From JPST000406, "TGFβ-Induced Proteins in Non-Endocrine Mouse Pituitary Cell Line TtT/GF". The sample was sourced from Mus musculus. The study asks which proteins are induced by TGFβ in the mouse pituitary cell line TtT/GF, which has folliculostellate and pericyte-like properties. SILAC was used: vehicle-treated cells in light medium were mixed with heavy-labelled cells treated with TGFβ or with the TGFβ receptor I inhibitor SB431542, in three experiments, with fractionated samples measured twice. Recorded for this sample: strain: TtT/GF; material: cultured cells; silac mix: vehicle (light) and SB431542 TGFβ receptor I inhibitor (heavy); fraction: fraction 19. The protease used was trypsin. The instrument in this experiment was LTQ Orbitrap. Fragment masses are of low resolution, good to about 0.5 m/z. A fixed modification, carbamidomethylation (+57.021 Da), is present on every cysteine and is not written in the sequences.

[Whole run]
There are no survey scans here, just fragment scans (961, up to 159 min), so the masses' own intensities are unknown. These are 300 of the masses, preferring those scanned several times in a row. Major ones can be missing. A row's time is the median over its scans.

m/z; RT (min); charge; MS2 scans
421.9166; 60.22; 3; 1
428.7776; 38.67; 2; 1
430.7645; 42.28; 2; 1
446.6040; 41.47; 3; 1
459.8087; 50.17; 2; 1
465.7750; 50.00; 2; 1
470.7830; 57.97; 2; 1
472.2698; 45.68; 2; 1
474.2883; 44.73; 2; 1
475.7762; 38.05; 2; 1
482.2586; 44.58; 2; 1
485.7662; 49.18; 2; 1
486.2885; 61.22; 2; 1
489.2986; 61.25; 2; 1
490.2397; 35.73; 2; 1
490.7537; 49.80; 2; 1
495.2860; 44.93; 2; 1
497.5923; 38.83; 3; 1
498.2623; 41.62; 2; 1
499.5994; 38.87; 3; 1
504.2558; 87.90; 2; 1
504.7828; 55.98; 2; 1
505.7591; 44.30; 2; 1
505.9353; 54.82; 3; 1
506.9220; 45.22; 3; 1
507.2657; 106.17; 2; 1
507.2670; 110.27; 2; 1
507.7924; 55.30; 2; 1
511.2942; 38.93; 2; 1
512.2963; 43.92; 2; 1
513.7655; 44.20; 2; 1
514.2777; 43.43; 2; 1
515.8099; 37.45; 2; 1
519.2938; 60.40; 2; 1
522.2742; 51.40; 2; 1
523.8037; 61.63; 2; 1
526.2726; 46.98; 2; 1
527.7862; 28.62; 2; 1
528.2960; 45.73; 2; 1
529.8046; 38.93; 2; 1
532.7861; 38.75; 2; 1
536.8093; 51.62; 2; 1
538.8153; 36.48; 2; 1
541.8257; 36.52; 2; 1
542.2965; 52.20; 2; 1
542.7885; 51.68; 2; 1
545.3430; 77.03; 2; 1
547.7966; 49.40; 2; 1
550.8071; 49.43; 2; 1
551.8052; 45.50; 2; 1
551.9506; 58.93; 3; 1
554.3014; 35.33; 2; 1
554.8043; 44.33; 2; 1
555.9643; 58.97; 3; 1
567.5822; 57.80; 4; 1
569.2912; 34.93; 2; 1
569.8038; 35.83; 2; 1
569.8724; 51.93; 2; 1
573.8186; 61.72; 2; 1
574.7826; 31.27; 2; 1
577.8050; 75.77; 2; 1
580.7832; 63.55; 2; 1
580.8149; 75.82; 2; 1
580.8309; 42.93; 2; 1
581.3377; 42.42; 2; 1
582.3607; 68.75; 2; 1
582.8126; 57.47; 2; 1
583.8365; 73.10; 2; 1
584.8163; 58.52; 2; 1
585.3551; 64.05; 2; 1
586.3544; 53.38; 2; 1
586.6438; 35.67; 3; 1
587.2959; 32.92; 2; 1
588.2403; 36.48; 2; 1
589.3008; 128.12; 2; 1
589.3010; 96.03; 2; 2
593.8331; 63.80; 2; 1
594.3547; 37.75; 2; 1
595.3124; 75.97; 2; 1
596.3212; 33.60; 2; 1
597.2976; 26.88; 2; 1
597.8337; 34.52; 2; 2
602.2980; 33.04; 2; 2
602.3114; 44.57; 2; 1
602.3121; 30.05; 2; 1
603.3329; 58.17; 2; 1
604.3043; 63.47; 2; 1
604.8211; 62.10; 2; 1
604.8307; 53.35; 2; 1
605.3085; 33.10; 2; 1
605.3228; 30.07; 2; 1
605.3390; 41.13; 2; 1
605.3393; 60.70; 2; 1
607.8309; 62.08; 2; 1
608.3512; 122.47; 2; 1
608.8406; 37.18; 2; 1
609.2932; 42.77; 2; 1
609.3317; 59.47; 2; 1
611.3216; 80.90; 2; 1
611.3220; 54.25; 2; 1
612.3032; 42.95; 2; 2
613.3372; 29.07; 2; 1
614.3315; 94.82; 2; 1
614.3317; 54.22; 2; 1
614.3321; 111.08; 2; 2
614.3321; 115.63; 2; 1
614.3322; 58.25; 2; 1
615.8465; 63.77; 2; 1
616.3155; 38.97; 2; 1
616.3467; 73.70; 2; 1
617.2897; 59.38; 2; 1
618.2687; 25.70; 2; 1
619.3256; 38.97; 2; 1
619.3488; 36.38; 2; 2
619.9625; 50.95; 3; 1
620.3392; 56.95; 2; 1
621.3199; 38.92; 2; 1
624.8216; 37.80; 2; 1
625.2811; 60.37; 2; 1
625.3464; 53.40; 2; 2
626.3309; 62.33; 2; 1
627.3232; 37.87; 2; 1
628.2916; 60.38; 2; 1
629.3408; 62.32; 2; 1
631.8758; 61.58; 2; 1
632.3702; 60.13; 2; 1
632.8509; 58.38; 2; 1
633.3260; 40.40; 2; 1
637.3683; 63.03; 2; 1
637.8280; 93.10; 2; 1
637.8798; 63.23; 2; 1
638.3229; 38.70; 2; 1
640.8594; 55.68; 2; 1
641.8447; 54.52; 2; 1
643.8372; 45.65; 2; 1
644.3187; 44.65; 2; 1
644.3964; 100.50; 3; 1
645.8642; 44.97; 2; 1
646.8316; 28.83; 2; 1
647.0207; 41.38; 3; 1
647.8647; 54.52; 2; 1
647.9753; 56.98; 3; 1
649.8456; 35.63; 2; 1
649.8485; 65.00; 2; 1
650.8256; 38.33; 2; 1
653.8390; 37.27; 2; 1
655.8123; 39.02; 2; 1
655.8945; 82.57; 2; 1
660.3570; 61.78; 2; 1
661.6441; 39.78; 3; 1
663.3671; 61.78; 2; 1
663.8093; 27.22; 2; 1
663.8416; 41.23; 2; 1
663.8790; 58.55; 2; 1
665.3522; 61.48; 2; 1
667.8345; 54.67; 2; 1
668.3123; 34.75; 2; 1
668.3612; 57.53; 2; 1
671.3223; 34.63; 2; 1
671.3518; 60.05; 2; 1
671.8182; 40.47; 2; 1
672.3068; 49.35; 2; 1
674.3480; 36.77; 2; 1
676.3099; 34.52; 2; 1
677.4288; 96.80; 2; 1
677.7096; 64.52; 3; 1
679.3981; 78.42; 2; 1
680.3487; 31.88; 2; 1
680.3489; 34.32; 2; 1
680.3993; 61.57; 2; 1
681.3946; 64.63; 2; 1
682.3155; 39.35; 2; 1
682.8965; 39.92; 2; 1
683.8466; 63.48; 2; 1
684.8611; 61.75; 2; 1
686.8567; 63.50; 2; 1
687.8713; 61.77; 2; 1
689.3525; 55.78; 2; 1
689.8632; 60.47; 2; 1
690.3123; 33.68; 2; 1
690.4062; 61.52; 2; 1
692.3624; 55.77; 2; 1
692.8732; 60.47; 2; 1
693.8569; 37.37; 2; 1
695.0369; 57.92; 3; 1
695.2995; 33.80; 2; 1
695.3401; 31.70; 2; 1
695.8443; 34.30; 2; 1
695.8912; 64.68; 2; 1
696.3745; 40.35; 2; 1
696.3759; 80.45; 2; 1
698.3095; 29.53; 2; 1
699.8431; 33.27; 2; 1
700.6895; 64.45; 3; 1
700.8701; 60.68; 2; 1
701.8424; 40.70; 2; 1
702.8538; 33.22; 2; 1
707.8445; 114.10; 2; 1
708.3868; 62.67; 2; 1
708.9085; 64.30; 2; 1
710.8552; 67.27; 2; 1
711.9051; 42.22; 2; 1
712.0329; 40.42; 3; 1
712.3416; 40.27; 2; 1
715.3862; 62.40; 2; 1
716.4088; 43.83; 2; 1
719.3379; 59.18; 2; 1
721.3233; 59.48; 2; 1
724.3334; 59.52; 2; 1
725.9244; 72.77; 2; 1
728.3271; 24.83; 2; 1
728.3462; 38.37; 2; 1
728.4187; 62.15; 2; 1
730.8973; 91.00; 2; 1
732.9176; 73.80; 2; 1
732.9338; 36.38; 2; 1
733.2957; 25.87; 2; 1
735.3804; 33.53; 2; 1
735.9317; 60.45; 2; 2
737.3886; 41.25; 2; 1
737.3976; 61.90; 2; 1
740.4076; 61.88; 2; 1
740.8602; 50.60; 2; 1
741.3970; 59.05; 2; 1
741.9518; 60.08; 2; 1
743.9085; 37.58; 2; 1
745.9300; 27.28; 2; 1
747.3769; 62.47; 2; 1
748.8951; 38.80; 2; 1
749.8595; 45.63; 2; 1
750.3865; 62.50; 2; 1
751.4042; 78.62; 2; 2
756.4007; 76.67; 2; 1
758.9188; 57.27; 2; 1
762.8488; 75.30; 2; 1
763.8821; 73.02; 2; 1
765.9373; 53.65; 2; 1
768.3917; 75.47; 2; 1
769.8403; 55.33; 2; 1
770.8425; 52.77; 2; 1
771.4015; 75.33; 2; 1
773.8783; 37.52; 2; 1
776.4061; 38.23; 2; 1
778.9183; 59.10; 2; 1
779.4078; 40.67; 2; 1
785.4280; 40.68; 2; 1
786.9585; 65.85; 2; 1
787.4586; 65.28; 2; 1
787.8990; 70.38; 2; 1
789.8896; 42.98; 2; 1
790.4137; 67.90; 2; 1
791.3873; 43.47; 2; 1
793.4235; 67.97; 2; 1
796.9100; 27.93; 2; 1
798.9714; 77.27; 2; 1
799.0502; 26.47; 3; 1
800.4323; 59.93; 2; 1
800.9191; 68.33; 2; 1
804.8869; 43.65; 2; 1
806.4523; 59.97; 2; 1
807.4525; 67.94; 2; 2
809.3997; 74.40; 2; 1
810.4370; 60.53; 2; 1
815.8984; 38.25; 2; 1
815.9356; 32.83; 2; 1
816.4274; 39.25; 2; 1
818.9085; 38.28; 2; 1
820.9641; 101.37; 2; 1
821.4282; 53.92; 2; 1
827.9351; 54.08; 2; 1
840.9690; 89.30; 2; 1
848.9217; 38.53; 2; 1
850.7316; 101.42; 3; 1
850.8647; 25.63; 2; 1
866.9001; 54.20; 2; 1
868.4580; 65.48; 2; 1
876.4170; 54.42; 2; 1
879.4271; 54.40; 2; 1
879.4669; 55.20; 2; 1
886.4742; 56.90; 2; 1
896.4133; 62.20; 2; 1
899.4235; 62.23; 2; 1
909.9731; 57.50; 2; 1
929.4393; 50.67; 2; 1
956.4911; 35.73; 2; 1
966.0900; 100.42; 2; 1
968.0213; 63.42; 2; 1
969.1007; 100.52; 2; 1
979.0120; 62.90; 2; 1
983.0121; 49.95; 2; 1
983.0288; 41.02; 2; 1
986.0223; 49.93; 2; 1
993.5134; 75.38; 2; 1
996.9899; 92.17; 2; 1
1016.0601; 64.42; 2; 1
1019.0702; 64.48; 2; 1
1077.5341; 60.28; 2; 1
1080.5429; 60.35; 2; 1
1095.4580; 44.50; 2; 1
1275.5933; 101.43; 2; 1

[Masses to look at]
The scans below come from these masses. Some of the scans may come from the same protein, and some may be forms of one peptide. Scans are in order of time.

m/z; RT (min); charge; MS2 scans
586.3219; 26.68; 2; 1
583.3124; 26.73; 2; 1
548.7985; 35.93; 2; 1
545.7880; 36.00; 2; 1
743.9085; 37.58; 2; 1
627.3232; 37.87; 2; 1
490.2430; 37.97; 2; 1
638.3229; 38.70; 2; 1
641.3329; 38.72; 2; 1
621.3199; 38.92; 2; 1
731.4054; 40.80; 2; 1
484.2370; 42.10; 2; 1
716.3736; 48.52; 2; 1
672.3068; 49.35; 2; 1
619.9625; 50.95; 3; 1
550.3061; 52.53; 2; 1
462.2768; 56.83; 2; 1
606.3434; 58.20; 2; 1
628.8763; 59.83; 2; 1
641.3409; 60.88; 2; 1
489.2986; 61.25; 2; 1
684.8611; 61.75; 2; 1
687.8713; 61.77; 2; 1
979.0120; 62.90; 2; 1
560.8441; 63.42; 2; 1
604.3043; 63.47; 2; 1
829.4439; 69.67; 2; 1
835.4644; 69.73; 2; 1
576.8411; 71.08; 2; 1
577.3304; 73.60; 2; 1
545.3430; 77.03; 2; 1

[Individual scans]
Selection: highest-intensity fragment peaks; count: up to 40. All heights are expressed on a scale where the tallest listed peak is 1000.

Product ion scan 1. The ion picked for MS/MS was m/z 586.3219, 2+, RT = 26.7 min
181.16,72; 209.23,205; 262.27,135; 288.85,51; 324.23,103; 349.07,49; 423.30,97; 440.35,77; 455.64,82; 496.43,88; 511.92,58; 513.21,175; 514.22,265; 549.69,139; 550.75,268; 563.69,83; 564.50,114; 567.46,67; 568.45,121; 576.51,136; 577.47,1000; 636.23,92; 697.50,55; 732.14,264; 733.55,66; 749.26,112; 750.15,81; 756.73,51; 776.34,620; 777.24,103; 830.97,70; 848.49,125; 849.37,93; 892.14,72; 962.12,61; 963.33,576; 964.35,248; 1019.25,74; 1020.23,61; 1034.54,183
Ranked matches: {"HAACPVLVGNK[Label:13C(6)]": "high"}
Annotation:
577.47 → prec-H2O 2+
963.33 → y9
964.35 → y9 13C
209.23 → b2
1034.54 → y10
262.27 → b3-H2O
848.49 → b8
749.26 → b7
324.23 → y3
423.30 → y4
636.23 → b6
440.35 → b4
1019.25 → b10
181.16 → a2
1020.23 → b10 13C

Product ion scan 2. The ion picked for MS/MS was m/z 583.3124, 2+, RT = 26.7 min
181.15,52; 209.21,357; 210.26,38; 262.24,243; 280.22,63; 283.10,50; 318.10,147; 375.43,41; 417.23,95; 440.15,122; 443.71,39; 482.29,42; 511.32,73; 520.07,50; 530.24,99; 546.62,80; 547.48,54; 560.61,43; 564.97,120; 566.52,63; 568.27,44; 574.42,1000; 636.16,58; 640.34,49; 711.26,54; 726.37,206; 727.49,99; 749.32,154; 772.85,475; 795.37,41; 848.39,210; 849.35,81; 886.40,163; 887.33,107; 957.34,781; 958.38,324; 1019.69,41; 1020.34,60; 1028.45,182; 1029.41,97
Compared with scan 1, the neutral mass is about 6.02 Da lighter. Shared peaks include that scan's b2, b4, b6, b7 and b8. Moved by the same mass: that scan's y3 to 318.10, y4 to 417.23, y9 to 957.34, y10 to 1028.45.
Ranked matches: {"HAACPVLVGNK": "high"}
Annotation:
574.42 → prec-H2O 2+
957.34 → y9
209.21 → b2
958.38 → y9 13C
848.39 → b8
726.37 → y7
1028.45 → y10
886.40 → y8
749.32 → b7
318.10 → y3
440.15 → b4
887.33 → y8 13C
727.49 → y7 13C
530.24 → y5
1029.41 → y10 13C
417.23 → y4
849.35 → b8 13C
280.22 → b3
636.16 → b6
181.15 → a2
443.71 → y8 2+

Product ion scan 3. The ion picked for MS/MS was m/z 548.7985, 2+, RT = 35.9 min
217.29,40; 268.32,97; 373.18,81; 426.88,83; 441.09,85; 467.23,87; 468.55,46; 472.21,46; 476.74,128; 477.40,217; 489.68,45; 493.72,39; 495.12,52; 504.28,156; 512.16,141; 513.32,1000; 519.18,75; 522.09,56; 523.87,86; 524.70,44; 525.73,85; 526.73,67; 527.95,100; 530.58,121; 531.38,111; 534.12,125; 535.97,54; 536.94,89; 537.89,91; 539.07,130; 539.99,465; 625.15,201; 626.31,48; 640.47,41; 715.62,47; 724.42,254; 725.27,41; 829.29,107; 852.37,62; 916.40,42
Ranked matches: {"MLQVASQASR[Label:13C(6)]": "high"}
Annotation:
539.99 → prec-H2O 2+
724.42 → y7
625.15 → y6
829.29 → b8
268.32 → y2
467.23 → y4
426.88 → y8 2+
373.18 → b3
852.37 → y8
626.31 → y6 13C
472.21 → b4
916.40 → b9
725.27 → y7 13C
217.29 → a2

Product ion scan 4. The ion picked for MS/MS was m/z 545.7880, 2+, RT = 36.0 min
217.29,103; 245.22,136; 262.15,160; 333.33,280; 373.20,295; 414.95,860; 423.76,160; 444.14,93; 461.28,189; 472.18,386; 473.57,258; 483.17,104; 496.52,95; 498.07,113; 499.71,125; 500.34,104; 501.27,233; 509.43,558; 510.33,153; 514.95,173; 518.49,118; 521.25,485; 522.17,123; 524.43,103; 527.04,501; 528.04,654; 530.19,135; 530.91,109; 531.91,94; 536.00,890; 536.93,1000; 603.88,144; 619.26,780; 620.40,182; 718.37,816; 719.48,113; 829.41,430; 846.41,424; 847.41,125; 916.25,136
Against scan 3, this peptide measures about 6.02 Da lighter. Recurring here: that scan's b3, b4 and b8. Shifted by that mass: scan 3's y2 to 262.15, y4 to 461.28, y6 to 619.26, y7 to 718.37, y8 to 846.41.
Ranked matches: {"MLQVASQASR": "high"}
Annotation:
536.93 → prec-H2O 2+
718.37 → y7
619.26 → y6
829.41 → b8
846.41 → y8
472.18 → b4
373.20 → b3
461.28 → y4
620.40 → y6 13C
423.76 → y8 2+
262.15 → y2
245.22 → b2
847.41 → y8 13C
719.48 → y7 13C
444.14 → y4-NH3 or a4

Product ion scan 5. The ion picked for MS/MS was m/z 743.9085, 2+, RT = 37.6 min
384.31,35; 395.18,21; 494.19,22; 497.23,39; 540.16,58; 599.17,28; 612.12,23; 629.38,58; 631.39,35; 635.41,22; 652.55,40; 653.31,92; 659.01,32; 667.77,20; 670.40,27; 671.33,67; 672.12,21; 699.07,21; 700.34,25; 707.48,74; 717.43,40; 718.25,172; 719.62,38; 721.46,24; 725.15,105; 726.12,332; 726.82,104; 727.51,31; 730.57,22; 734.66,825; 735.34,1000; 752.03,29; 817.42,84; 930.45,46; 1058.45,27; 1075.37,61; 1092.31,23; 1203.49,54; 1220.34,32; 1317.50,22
Ranked matches: {"QTAQQIVSHVQNK[Label:13C(6)]": "high"}
Annotation:
734.66 → prec-H2O 2+
718.25 → y6
653.31 → b6-NH3
817.42 → y7
1075.37 → b10-NH3
540.16 → b5-NH3
629.38 → y11 2+
1203.49 → b11-NH3
930.45 → y8
631.39 → y5
670.40 → b6
1058.45 → y9
700.34 → y6-H2O
1092.31 → b10
1317.50 → b12-NH3
494.19 → y4
395.18 → y3

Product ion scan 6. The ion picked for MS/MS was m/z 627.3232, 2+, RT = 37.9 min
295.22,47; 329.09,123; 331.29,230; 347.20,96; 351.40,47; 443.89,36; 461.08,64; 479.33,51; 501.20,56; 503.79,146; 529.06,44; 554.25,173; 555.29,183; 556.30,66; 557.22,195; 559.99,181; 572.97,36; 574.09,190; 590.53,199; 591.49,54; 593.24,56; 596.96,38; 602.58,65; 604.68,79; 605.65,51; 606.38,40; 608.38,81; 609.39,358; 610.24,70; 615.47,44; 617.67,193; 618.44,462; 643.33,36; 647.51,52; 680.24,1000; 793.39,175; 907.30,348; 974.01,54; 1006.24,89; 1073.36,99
Ranked matches: {"CSVNISNQAVR[Label:13C(6)]": "high"}
Annotation:
680.24 → y6
618.44 → prec-H2O 2+
907.30 → y8
557.22 → b5-NH3
574.09 → b5
793.39 → y7
503.79 → y9 2+
329.09 → b3-H2O
1073.36 → b10
347.20 → b3
1006.24 → y9
461.08 → b4
593.24 → y5
479.33 → y4
443.89 → b4-NH3
643.33 → b6-H2O

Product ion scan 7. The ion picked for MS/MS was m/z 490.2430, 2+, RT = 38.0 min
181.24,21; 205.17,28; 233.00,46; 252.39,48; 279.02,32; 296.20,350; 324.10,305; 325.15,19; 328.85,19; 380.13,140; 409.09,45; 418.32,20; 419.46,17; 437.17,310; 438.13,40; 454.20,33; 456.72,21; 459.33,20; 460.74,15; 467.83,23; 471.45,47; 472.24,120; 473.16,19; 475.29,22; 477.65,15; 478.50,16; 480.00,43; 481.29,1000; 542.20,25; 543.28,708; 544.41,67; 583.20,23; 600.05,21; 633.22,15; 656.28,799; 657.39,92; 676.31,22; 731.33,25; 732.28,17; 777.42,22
Ranked matches: {"CYIYQAR[Label:13C(6)]": "low", "CYLYQAR[Label:13C(6)]": "low"}
The sequence fits with Ile and with Leu.
Annotation (top candidate):
481.29 → prec-H2O 2+
656.28 → y5
543.28 → y4
296.20 → a2
437.17 → b3
324.10 → b2
380.13 → y3
657.39 → y5 13C
544.41 → y4 13C
409.09 → a3
438.13 → b3 13C
181.24 → y1

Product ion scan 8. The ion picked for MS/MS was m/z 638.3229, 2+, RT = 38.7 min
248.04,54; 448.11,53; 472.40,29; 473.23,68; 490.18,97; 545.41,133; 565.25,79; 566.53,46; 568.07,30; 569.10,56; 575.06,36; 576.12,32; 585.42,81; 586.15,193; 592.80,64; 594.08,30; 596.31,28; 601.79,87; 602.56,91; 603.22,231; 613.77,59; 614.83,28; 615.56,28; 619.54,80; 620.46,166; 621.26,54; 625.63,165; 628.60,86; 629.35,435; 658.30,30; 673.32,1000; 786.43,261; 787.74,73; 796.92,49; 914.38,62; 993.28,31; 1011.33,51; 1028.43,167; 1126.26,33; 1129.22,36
Ranked matches: {"CSNQLPQSITK": "high"}
Annotation:
673.32 → y6
629.35 → prec-H2O 2+
786.43 → y7
603.22 → b5
586.15 → b5-NH3
1028.43 → b9 or y9
490.18 → b4
473.23 → b4-NH3
914.38 → y8
448.11 → y4
1011.33 → b9-NH3

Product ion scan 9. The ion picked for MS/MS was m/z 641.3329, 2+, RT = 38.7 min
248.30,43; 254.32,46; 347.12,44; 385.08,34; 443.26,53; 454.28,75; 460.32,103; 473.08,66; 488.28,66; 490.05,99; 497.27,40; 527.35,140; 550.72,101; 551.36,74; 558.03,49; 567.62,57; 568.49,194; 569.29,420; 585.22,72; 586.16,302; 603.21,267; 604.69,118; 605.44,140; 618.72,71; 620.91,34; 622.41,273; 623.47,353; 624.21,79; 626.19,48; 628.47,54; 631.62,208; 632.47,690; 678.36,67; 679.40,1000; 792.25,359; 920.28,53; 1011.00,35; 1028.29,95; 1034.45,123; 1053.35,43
Against scan 8, the neutral mass is about 6.02 Da heavier. The peaks in common include scan 8's b4 and b5. Shifted by that mass: that scan's y4 to 454.28, y6 to 679.40, y7 to 792.25, y8 to 920.28.
Ranked matches: {"CSNQLPQSITK[Label:13C(6)]": "high"}
Annotation:
679.40 → y6
632.47 → prec-H2O 2+
792.25 → y7
586.16 → b5-NH3
603.21 → b5
1034.45 → y9
490.05 → b4
1028.29 → b9
454.28 → y4
585.22 → b5-H2O
473.08 → b4-NH3
920.28 → y8
254.32 → y2

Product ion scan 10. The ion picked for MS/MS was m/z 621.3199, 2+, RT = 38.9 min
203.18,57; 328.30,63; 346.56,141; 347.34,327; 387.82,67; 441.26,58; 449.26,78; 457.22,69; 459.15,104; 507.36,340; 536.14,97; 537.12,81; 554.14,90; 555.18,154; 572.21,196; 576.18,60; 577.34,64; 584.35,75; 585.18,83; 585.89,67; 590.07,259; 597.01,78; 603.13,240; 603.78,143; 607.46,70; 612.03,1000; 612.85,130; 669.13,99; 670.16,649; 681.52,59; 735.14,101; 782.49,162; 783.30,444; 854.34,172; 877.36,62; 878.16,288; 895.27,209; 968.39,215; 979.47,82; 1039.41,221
Ranked matches: {"TTANAIYCPPK[Label:13C(6)]": "high"}
Annotation:
612.03 → prec-H2O 2+
670.16 → y5
783.30 → y6
507.36 → y4
347.34 → y3
1039.41 → y9
968.39 → y8
895.27 → b8
572.21 → b6
854.34 → y7
555.18 → b6-NH3
459.15 → b5
735.14 → b7
554.14 → b6-H2O
877.36 → b8-H2O
203.18 → b2

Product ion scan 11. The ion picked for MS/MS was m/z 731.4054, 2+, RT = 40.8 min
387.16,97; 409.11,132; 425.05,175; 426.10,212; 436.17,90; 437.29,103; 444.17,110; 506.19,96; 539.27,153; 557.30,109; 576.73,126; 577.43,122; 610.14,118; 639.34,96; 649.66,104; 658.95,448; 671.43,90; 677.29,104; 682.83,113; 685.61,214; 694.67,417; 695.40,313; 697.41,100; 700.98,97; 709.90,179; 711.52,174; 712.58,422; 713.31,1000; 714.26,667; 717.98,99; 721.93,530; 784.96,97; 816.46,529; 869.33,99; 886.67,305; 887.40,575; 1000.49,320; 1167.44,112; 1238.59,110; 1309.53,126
Ranked matches: {"SSSSLLASPSHIAAK[Label:13C(6)]": "high"}
Annotation:
887.40 → y9
721.93 → prec-H2O 2+
816.46 → y8
1000.49 → y10
409.11 → y8 2+
1309.53 → b14
1167.44 → b12
444.17 → b5-H2O
1238.59 → b13
557.30 → b6-H2O or y11 2+
869.33 → y9-H2O

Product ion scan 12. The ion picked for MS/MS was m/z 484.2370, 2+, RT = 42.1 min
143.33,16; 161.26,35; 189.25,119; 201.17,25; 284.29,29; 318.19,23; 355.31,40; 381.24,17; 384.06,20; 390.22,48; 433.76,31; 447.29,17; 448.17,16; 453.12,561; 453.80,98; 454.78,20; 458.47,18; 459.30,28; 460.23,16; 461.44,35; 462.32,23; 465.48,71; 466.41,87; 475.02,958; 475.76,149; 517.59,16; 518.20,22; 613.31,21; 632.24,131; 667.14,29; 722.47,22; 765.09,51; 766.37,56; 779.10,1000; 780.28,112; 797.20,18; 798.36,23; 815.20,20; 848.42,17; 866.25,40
Ranked matches: {"TSFNYAMK[Label:13C(6)]": "high"}
Annotation:
779.10 → y6
475.02 → prec-H2O 2+
632.24 → y5
189.25 → b2
780.28 → y6 13C
390.22 → y6 2+
355.31 → y3
866.25 → y7
161.26 → a2
433.76 → y7 2+
284.29 → y2
667.14 → b6-NH3
798.36 → b7-NH3
318.19 → b3-H2O
518.20 → y4
613.31 → b5
848.42 → y7-H2O

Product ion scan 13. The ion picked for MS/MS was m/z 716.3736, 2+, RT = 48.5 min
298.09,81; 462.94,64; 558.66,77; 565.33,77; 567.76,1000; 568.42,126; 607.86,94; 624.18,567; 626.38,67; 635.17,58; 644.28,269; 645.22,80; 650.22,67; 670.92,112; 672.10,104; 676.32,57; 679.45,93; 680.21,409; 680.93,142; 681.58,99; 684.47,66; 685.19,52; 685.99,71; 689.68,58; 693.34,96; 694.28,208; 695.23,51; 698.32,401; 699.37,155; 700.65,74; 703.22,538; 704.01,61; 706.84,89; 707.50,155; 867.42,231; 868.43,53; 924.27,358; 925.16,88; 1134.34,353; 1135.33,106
Ranked matches: {"SPLPIGPSSCASPR[Label:13C(6)]": "low"}
Annotation:
567.76 → y11 2+
624.18 → y12 2+
924.27 → y9
1134.34 → y11
644.28 → b7-H2O
867.42 → y8
707.50 → prec-H2O 2+
1135.33 → y11 13C
925.16 → y9 13C
298.09 → b3
645.22 → b7-H2O 13C
565.33 → b6
558.66 → y11-H2O 2+
462.94 → y9 2+
868.43 → y8 13C

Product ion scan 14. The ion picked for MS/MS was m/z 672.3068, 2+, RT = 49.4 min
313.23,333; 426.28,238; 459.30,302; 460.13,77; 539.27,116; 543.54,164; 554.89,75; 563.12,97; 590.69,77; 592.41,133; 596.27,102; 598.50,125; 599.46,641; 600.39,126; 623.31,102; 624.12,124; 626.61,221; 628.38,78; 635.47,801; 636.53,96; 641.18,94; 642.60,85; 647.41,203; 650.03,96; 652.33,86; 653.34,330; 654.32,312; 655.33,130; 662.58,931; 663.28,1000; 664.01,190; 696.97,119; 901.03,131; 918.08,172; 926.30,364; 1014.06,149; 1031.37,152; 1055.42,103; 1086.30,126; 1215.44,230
Ranked matches: {"CPCNCLLICK[Label:13C(6)]": "high"}
Annotation:
663.28 → prec-H2O 2+
926.30 → y7
313.23 → y2
426.28 → y3
918.08 → b7
543.54 → y8 2+
1031.37 → b8
592.41 → y9 2+
1086.30 → y8
539.27 → y4
652.33 → y5

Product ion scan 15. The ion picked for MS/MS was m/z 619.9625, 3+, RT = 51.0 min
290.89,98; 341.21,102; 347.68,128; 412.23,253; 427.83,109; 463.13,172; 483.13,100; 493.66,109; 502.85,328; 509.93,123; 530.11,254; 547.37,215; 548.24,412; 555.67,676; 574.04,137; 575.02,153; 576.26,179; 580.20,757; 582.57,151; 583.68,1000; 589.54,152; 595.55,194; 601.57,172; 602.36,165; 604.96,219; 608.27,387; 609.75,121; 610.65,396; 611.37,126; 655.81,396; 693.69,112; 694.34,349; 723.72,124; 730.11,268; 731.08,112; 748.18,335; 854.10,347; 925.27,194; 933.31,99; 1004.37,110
Ranked matches: {"SPYTVTVGQACNPAACR[Label:13C(6)]": "high"}
Annotation:
580.20 → y5
555.67 → y10 2+
548.24 → b5
655.81 → y12 2+
694.34 → y6
854.10 → y7
748.18 → b7
502.85 → b10 2+
530.11 → b5-H2O
412.23 → y3
925.27 → y8
463.13 → y8 2+
582.57 → b11 2+
347.68 → y6 2+
723.72 → b14 2+
1004.37 → b10
427.83 → y7 2+
493.66 → b10-H2O 2+
341.21 → y2
483.13 → y4
933.31 → b9

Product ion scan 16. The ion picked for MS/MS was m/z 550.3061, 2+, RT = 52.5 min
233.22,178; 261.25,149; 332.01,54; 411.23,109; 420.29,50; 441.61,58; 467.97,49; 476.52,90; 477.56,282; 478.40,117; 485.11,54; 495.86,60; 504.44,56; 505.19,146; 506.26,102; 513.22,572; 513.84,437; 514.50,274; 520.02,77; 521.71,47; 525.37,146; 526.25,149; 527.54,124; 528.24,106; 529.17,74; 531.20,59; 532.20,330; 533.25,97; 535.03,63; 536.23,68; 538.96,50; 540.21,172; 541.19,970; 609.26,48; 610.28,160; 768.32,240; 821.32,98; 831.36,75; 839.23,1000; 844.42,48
Ranked matches: {"FIAGTGCLVR[Label:13C(6)]": "low"}
Annotation:
839.23 → y8
541.19 → prec-H2O 2+
768.32 → y7
233.22 → a2
610.28 → y5
261.25 → b2
821.32 → y8-H2O
536.23 → y4-NH3
332.01 → b3
420.29 → y8 2+

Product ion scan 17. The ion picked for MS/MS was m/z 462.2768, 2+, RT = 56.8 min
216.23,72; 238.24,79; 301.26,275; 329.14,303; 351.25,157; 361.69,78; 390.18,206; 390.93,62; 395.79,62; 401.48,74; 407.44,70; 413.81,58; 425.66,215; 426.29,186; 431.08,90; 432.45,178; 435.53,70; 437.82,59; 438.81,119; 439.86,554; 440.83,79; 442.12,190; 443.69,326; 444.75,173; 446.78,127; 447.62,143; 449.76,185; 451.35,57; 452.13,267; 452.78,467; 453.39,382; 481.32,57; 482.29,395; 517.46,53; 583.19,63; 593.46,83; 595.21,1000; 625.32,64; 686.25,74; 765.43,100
Ranked matches: {"TGGIIMLGR[Label:13C(6)]": "high"}
Annotation:
595.21 → y5
452.78 → prec-H2O 2+
482.29 → y4
329.14 → b4
442.12 → b5
351.25 → y3
765.43 → y7
238.24 → y2
686.25 → b7

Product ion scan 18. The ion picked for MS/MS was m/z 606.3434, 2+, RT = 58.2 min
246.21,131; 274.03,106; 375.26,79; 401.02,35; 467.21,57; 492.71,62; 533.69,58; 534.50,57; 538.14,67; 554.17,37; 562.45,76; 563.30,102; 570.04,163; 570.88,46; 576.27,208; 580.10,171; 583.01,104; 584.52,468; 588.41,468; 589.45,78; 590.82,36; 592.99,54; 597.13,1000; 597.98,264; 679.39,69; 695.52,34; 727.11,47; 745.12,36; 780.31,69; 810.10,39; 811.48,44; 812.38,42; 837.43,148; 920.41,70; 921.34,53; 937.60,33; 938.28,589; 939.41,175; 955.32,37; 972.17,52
Ranked matches: {"CITGTVLNISK[Label:13C(6)]": "high"}
Annotation:
597.13 → prec-H2O 2+
938.28 → y9
939.41 → y9 13C
580.10 → y5
837.43 → y8
246.21 → a2
274.03 → b2
563.30 → y5-NH3
375.26 → b3
920.41 → y9-H2O
679.39 → y6
780.31 → y7
467.21 → y4
955.32 → b9-NH3

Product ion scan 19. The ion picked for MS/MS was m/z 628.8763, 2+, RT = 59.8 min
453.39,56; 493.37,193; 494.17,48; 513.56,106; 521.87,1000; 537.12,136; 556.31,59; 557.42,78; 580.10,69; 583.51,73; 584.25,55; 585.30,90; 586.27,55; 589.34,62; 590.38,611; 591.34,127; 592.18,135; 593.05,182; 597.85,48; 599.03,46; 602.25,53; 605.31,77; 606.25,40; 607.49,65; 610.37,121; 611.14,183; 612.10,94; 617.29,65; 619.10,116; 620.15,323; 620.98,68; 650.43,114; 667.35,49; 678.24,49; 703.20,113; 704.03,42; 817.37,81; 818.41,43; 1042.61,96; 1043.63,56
Ranked matches: {"TLGPANLPLAQR[Label:13C(6)]": "fairly high"}
Annotation:
521.87 → y10 2+
590.38 → y5
620.15 → prec-H2O 2+
493.37 → y4
537.12 → b6-NH3
591.34 → y5 13C
650.43 → b7-NH3
1042.61 → y10
817.37 → y7
1043.63 → y10 13C
667.35 → b7
818.41 → y7 13C

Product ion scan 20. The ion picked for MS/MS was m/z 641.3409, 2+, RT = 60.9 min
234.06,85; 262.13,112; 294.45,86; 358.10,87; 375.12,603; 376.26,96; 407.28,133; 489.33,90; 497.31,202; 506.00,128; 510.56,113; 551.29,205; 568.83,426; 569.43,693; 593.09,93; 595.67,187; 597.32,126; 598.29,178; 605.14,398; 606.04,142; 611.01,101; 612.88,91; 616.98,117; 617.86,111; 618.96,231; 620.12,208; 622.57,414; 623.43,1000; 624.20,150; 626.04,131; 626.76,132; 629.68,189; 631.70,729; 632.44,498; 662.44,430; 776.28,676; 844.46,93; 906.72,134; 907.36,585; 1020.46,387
Ranked matches: {"NFLMNPQNGLK[Label:13C(6)]": "medium"}
Annotation:
776.28 → y7
375.12 → b3
907.36 → y8
632.44 → prec-H2O 2+
662.44 → y6
1020.46 → y9
262.13 → b2
376.26 → b3 13C
358.10 → b3-NH3
234.06 → a2

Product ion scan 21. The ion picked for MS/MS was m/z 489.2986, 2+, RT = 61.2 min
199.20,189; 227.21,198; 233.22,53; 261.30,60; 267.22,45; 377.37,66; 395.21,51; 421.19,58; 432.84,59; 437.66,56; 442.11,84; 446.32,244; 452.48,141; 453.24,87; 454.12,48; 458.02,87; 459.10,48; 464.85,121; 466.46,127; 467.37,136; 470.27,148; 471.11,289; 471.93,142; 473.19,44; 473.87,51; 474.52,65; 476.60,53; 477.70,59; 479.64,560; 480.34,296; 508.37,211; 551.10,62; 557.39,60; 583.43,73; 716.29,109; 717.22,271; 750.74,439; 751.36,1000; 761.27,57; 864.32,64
Ranked matches: {"LLGWIQNK[Label:13C(6)]": "high"}
Annotation:
751.36 → y6
480.34 → prec-H2O 2+
508.37 → y4
227.21 → b2
199.20 → a2
470.27 → b4
583.43 → b5
432.84 → y7 2+
395.21 → y3
267.22 → y2

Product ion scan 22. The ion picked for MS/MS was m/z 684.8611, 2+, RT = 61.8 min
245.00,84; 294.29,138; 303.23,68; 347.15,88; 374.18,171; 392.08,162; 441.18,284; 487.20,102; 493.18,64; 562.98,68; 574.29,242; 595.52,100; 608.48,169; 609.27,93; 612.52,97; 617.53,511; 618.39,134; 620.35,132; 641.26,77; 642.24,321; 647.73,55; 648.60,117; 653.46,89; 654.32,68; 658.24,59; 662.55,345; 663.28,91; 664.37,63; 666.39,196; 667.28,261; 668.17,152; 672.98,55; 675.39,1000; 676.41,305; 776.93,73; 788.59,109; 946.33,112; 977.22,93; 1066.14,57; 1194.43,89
Ranked matches: {"STAYSALTSIAQR": "high"}
Annotation:
675.39 → y6
676.41 → y6 13C
574.29 → y5
666.39 → a7
374.18 → y3
946.33 → y9
788.59 → y7
487.20 → y4
1194.43 → b12
641.26 → y12 2+
562.98 → b6-H2O
303.23 → y2
493.18 → b5-NH3
658.24 → y6-NH3

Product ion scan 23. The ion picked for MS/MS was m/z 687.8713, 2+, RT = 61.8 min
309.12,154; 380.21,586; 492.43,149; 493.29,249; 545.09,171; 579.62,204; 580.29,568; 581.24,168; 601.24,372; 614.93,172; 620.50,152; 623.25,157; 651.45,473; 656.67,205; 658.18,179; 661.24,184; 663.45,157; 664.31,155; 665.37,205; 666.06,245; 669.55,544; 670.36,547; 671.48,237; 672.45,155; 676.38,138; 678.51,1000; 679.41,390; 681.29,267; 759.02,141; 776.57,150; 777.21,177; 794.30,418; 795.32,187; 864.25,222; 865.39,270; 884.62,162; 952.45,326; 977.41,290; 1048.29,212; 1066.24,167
Compared with scan 22, the neutral mass is about 6.02 Da heavier. Shifted by that mass: that scan's y2 to 309.12, y3 to 380.21, y4 to 493.29, y5 to 580.29, y6 to 681.29.
Ranked matches: {"STAYSALTSIAQR[Label:13C(6)]": "high"}
Annotation:
678.51 → prec-H2O 2+
380.21 → y3
580.29 → y5
794.30 → y7
952.45 → y9
977.41 → b10-H2O
865.39 → y8
681.29 → y6
493.29 → y4
864.25 → b9-H2O
777.21 → b8-H2O
309.12 → y2

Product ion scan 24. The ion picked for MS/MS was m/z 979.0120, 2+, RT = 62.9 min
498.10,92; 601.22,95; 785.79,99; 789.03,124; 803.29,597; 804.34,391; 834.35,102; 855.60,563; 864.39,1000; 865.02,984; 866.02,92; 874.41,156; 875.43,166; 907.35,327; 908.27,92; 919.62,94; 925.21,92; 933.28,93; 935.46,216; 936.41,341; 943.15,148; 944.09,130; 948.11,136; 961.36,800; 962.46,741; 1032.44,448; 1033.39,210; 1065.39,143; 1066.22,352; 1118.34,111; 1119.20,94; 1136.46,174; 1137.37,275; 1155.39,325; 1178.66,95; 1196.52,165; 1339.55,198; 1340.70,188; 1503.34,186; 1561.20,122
Ranked matches: {"TGAPQYGSYGTAPVNLNIK[Label:13C(6)]": "fairly high"}
Annotation:
864.39 → y16 2+
803.29 → y7
1032.44 → y10
804.34 → y7 13C
907.35 → b9-H2O
1137.37 → b12-NH3
1033.39 → y10 13C
1339.55 → y13
1340.70 → y13 13C
1136.46 → b12-H2O
874.41 → y8
1065.39 → b11-H2O
601.22 → b6-NH3
925.21 → b9

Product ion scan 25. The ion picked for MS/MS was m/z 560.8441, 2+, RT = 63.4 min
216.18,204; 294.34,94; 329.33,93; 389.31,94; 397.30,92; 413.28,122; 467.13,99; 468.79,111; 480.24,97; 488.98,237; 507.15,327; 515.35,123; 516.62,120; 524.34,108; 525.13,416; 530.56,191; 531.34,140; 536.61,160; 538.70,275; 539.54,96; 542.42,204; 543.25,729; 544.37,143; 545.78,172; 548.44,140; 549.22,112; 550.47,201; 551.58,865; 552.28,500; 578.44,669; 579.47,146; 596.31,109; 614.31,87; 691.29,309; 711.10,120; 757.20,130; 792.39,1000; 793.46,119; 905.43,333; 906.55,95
Ranked matches: {"TNITLANVIR[Label:13C(6)]": "high"}
Annotation:
792.39 → y7
551.58 → prec-H2O 2+
543.25 → b5
578.44 → y5
525.13 → b5-H2O
905.43 → y8
507.15 → y4
691.29 → y6
216.18 → b2
579.47 → y5 13C
544.37 → b5 13C
413.28 → b4-NH3
793.46 → y7 13C
596.31 → b6-H2O
906.55 → y8 13C
294.34 → y2
329.33 → b3
614.31 → b6

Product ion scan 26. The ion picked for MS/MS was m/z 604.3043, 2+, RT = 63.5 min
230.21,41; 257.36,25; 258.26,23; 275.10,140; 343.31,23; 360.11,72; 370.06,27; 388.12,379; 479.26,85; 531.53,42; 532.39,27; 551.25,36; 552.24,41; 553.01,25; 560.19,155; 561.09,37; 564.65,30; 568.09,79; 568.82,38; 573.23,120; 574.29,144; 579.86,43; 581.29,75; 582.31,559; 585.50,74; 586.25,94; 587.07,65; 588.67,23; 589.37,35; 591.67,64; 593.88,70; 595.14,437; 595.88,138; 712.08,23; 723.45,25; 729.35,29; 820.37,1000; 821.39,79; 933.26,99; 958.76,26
Ranked matches: {"CNIPIMGFQK": "high"}
Annotation:
820.37 → y7
595.14 → prec-H2O 2+
388.12 → b3
275.10 → y2 or b2
933.26 → b8 or y8
479.26 → y4
821.39 → y7 13C
581.29 → b5-NH3
360.11 → a3
729.35 → b6
370.06 → b3-H2O
723.45 → y6

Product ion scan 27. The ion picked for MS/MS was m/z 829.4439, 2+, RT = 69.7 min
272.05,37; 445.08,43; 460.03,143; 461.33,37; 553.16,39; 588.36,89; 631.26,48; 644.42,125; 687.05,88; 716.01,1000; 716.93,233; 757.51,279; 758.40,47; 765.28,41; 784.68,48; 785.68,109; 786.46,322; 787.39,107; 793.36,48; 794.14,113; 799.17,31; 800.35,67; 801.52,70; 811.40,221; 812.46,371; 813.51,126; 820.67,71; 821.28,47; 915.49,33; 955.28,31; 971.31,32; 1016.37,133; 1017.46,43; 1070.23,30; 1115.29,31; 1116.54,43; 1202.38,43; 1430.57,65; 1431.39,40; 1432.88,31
Ranked matches: {"NLPMSVTDIVKPGMR": "high"}
Annotation:
716.01 → y13 2+
460.03 → y4
1016.37 → y9
588.36 → y5
687.05 → y6
800.35 → y7
1430.57 → y13
1017.46 → y9 13C
1202.38 → y11
1431.39 → y13 13C
915.49 → y8
971.31 → b9

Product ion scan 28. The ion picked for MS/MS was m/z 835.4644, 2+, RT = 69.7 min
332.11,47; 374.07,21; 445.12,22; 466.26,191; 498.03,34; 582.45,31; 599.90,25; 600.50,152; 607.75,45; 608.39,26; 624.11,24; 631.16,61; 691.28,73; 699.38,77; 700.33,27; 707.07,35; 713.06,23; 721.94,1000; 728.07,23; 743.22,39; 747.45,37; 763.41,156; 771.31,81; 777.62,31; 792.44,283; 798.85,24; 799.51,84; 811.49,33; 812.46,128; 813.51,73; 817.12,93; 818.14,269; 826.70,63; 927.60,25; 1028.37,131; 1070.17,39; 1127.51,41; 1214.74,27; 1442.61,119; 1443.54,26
Relative to scan 27, this peptide measures about 12.04 Da heavier. Shifted by that mass: that scan's y5 to 600.50, y6 to 699.38, y7 to 812.46, y8 to 927.60, y9 to 1028.37.
Ranked matches: {"NLPMSVTDIVK[Label:13C(6)]PGMR[Label:13C(6)]": "high"}
Annotation:
721.94 → y13 2+
466.26 → y4
600.50 → y5
1028.37 → y9
812.46 → y7
1442.61 → y13
699.38 → y6
813.51 → y7 13C
607.75 → y11 2+
1127.51 → y10
743.22 → b7
1214.74 → y11
700.33 → y6 13C
1443.54 → y13 13C
927.60 → y8
624.11 → b6-H2O

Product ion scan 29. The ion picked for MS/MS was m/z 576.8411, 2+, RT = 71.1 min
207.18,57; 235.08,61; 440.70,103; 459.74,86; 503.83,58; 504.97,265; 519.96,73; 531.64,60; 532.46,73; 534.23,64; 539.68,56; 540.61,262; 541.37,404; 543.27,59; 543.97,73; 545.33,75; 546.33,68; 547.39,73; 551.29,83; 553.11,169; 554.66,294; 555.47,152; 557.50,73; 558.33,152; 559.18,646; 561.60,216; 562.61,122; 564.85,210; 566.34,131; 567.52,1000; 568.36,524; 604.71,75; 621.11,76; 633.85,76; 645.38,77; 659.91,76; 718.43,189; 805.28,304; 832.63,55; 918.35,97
Ranked matches: {"SFLSPNQILK[Label:13C(6)]": "very low"}
Annotation:
567.52 → prec-H2O 2+
805.28 → y7
718.43 → y6
918.35 → y8
459.74 → y8 2+
621.11 → y5
235.08 → b2

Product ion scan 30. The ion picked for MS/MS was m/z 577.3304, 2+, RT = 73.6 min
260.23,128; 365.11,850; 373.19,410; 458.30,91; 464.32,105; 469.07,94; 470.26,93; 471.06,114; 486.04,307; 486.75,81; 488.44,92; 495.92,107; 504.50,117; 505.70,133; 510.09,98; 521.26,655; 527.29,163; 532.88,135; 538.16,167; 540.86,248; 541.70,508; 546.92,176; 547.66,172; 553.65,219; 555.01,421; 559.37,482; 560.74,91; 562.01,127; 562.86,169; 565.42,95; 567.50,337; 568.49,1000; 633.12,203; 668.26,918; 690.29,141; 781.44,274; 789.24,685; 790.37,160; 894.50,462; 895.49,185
Ranked matches: {"CVLIFGVPSR[Label:13C(6)]": "high"}
Annotation:
568.49 → prec-H2O 2+
668.26 → y6
365.11 → y3
789.24 → b7
521.26 → y5
894.50 → y8
373.19 → b3
486.04 → b4
781.44 → y7
633.12 → b5
895.49 → y8 13C
790.37 → b7 13C
690.29 → b6
464.32 → y4

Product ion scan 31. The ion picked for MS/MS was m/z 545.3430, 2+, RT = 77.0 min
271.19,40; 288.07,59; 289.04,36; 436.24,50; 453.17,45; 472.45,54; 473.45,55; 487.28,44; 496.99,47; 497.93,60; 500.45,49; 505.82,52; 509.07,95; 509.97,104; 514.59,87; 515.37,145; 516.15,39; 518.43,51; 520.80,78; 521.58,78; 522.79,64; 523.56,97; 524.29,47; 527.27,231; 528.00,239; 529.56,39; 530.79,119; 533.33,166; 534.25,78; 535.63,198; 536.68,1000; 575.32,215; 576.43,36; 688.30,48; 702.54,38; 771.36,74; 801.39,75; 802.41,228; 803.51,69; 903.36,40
Ranked matches: {"WTNIPLLVK[Label:13C(6)]": "high"}
Annotation:
536.68 → prec-H2O 2+
802.41 → y7
575.32 → y5
515.37 → b4
803.51 → y7 13C
288.07 → b2
688.30 → y6
576.43 → y5 13C

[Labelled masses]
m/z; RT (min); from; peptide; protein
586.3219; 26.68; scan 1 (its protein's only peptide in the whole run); HAACPVLVGNK[Label:13C(6)]; P4ha1 (rests on one peptide)
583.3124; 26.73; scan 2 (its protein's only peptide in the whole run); HAACPVLVGNK; P4ha1 (rests on one peptide)
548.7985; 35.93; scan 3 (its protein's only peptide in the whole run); MLQVASQASR[Label:13C(6)]; Wbp2 (rests on one peptide)
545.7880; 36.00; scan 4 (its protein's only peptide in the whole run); MLQVASQASR; Wbp2 (rests on one peptide)
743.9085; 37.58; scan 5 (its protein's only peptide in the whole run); QTAQQIVSHVQNK[Label:13C(6)]; FAM120A (rests on one peptide)
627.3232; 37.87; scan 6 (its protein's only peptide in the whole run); CSVNISNQAVR[Label:13C(6)]; Pdlim2 (rests on one peptide)
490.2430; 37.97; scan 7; CYIYQAR[Label:13C(6)] (I or L uncertain); Myof (or a close relative)
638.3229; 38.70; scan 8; CSNQLPQSITK; Fbn1
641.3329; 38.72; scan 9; CSNQLPQSITK[Label:13C(6)]; Fbn1
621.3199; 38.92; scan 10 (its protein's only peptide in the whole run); TTANAIYCPPK[Label:13C(6)]; Psmd11 (rests on one peptide)
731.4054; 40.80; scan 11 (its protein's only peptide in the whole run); SSSSLLASPSHIAAK[Label:13C(6)]; Esyt2 (rests on one peptide)
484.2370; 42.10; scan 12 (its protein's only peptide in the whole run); TSFNYAMK[Label:13C(6)]; Nqo1 (rests on one peptide)
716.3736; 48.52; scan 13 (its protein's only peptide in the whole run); SPLPIGPSSCASPR[Label:13C(6)] (uncertain); Synpo (or a close relative), if the peptide is right (rests on one peptide)
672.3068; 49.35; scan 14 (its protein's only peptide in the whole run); CPCNCLLICK[Label:13C(6)]; Pip4p1 (or a close relative) (rests on one peptide)
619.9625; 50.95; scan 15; SPYTVTVGQACNPAACR[Label:13C(6)]; Flna
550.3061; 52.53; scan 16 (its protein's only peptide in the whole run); FIAGTGCLVR[Label:13C(6)] (uncertain); Pgp, if the peptide is right (rests on one peptide)
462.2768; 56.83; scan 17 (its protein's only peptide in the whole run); TGGIIMLGR[Label:13C(6)]; Aacs (rests on one peptide)
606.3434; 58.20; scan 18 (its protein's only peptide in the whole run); CITGTVLNISK[Label:13C(6)]; Rsl1d1 (rests on one peptide)
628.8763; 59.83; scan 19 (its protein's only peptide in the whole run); TLGPANLPLAQR[Label:13C(6)]; Ace (rests on one peptide)
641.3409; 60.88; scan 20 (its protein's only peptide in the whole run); NFLMNPQNGLK[Label:13C(6)] (uncertain); Ublcp1, if the peptide is right (rests on one peptide)
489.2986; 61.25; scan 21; LLGWIQNK[Label:13C(6)]; Flna (or a close relative)
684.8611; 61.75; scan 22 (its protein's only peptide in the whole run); STAYSALTSIAQR; Nubp2 (rests on one peptide)
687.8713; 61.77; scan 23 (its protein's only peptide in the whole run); STAYSALTSIAQR[Label:13C(6)]; Nubp2 (rests on one peptide)
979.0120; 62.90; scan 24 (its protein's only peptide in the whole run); TGAPQYGSYGTAPVNLNIK[Label:13C(6)]; Fip1l1 (rests on one peptide)
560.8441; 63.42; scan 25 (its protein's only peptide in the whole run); TNITLANVIR[Label:13C(6)]; Wasf2 (rests on one peptide)
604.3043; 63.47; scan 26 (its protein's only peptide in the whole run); CNIPIMGFQK; Loxl2 (rests on one peptide)
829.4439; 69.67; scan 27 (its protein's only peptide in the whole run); NLPMSVTDIVKPGMR; Dnajb4 (rests on one peptide)
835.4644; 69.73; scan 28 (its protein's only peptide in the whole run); NLPMSVTDIVK[Label:13C(6)]PGMR[Label:13C(6)]; Dnajb4 (rests on one peptide)
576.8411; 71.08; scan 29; SFLSPNQILK[Label:13C(6)] (only a guess); Atp5po, if the peptide is right
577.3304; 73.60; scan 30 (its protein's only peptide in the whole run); CVLIFGVPSR[Label:13C(6)]; Alad (rests on one peptide)
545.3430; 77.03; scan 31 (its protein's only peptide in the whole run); WTNIPLLVK[Label:13C(6)]; Ipo9 (rests on one peptide)

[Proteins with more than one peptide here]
- Scans 15 and 21: 2 peptides of Filamin-A (Flna, Q8BTM8). These scans cover residues 172-179 and 468-484 of its 2647 residues. 1 of the peptides could also come from a close relative.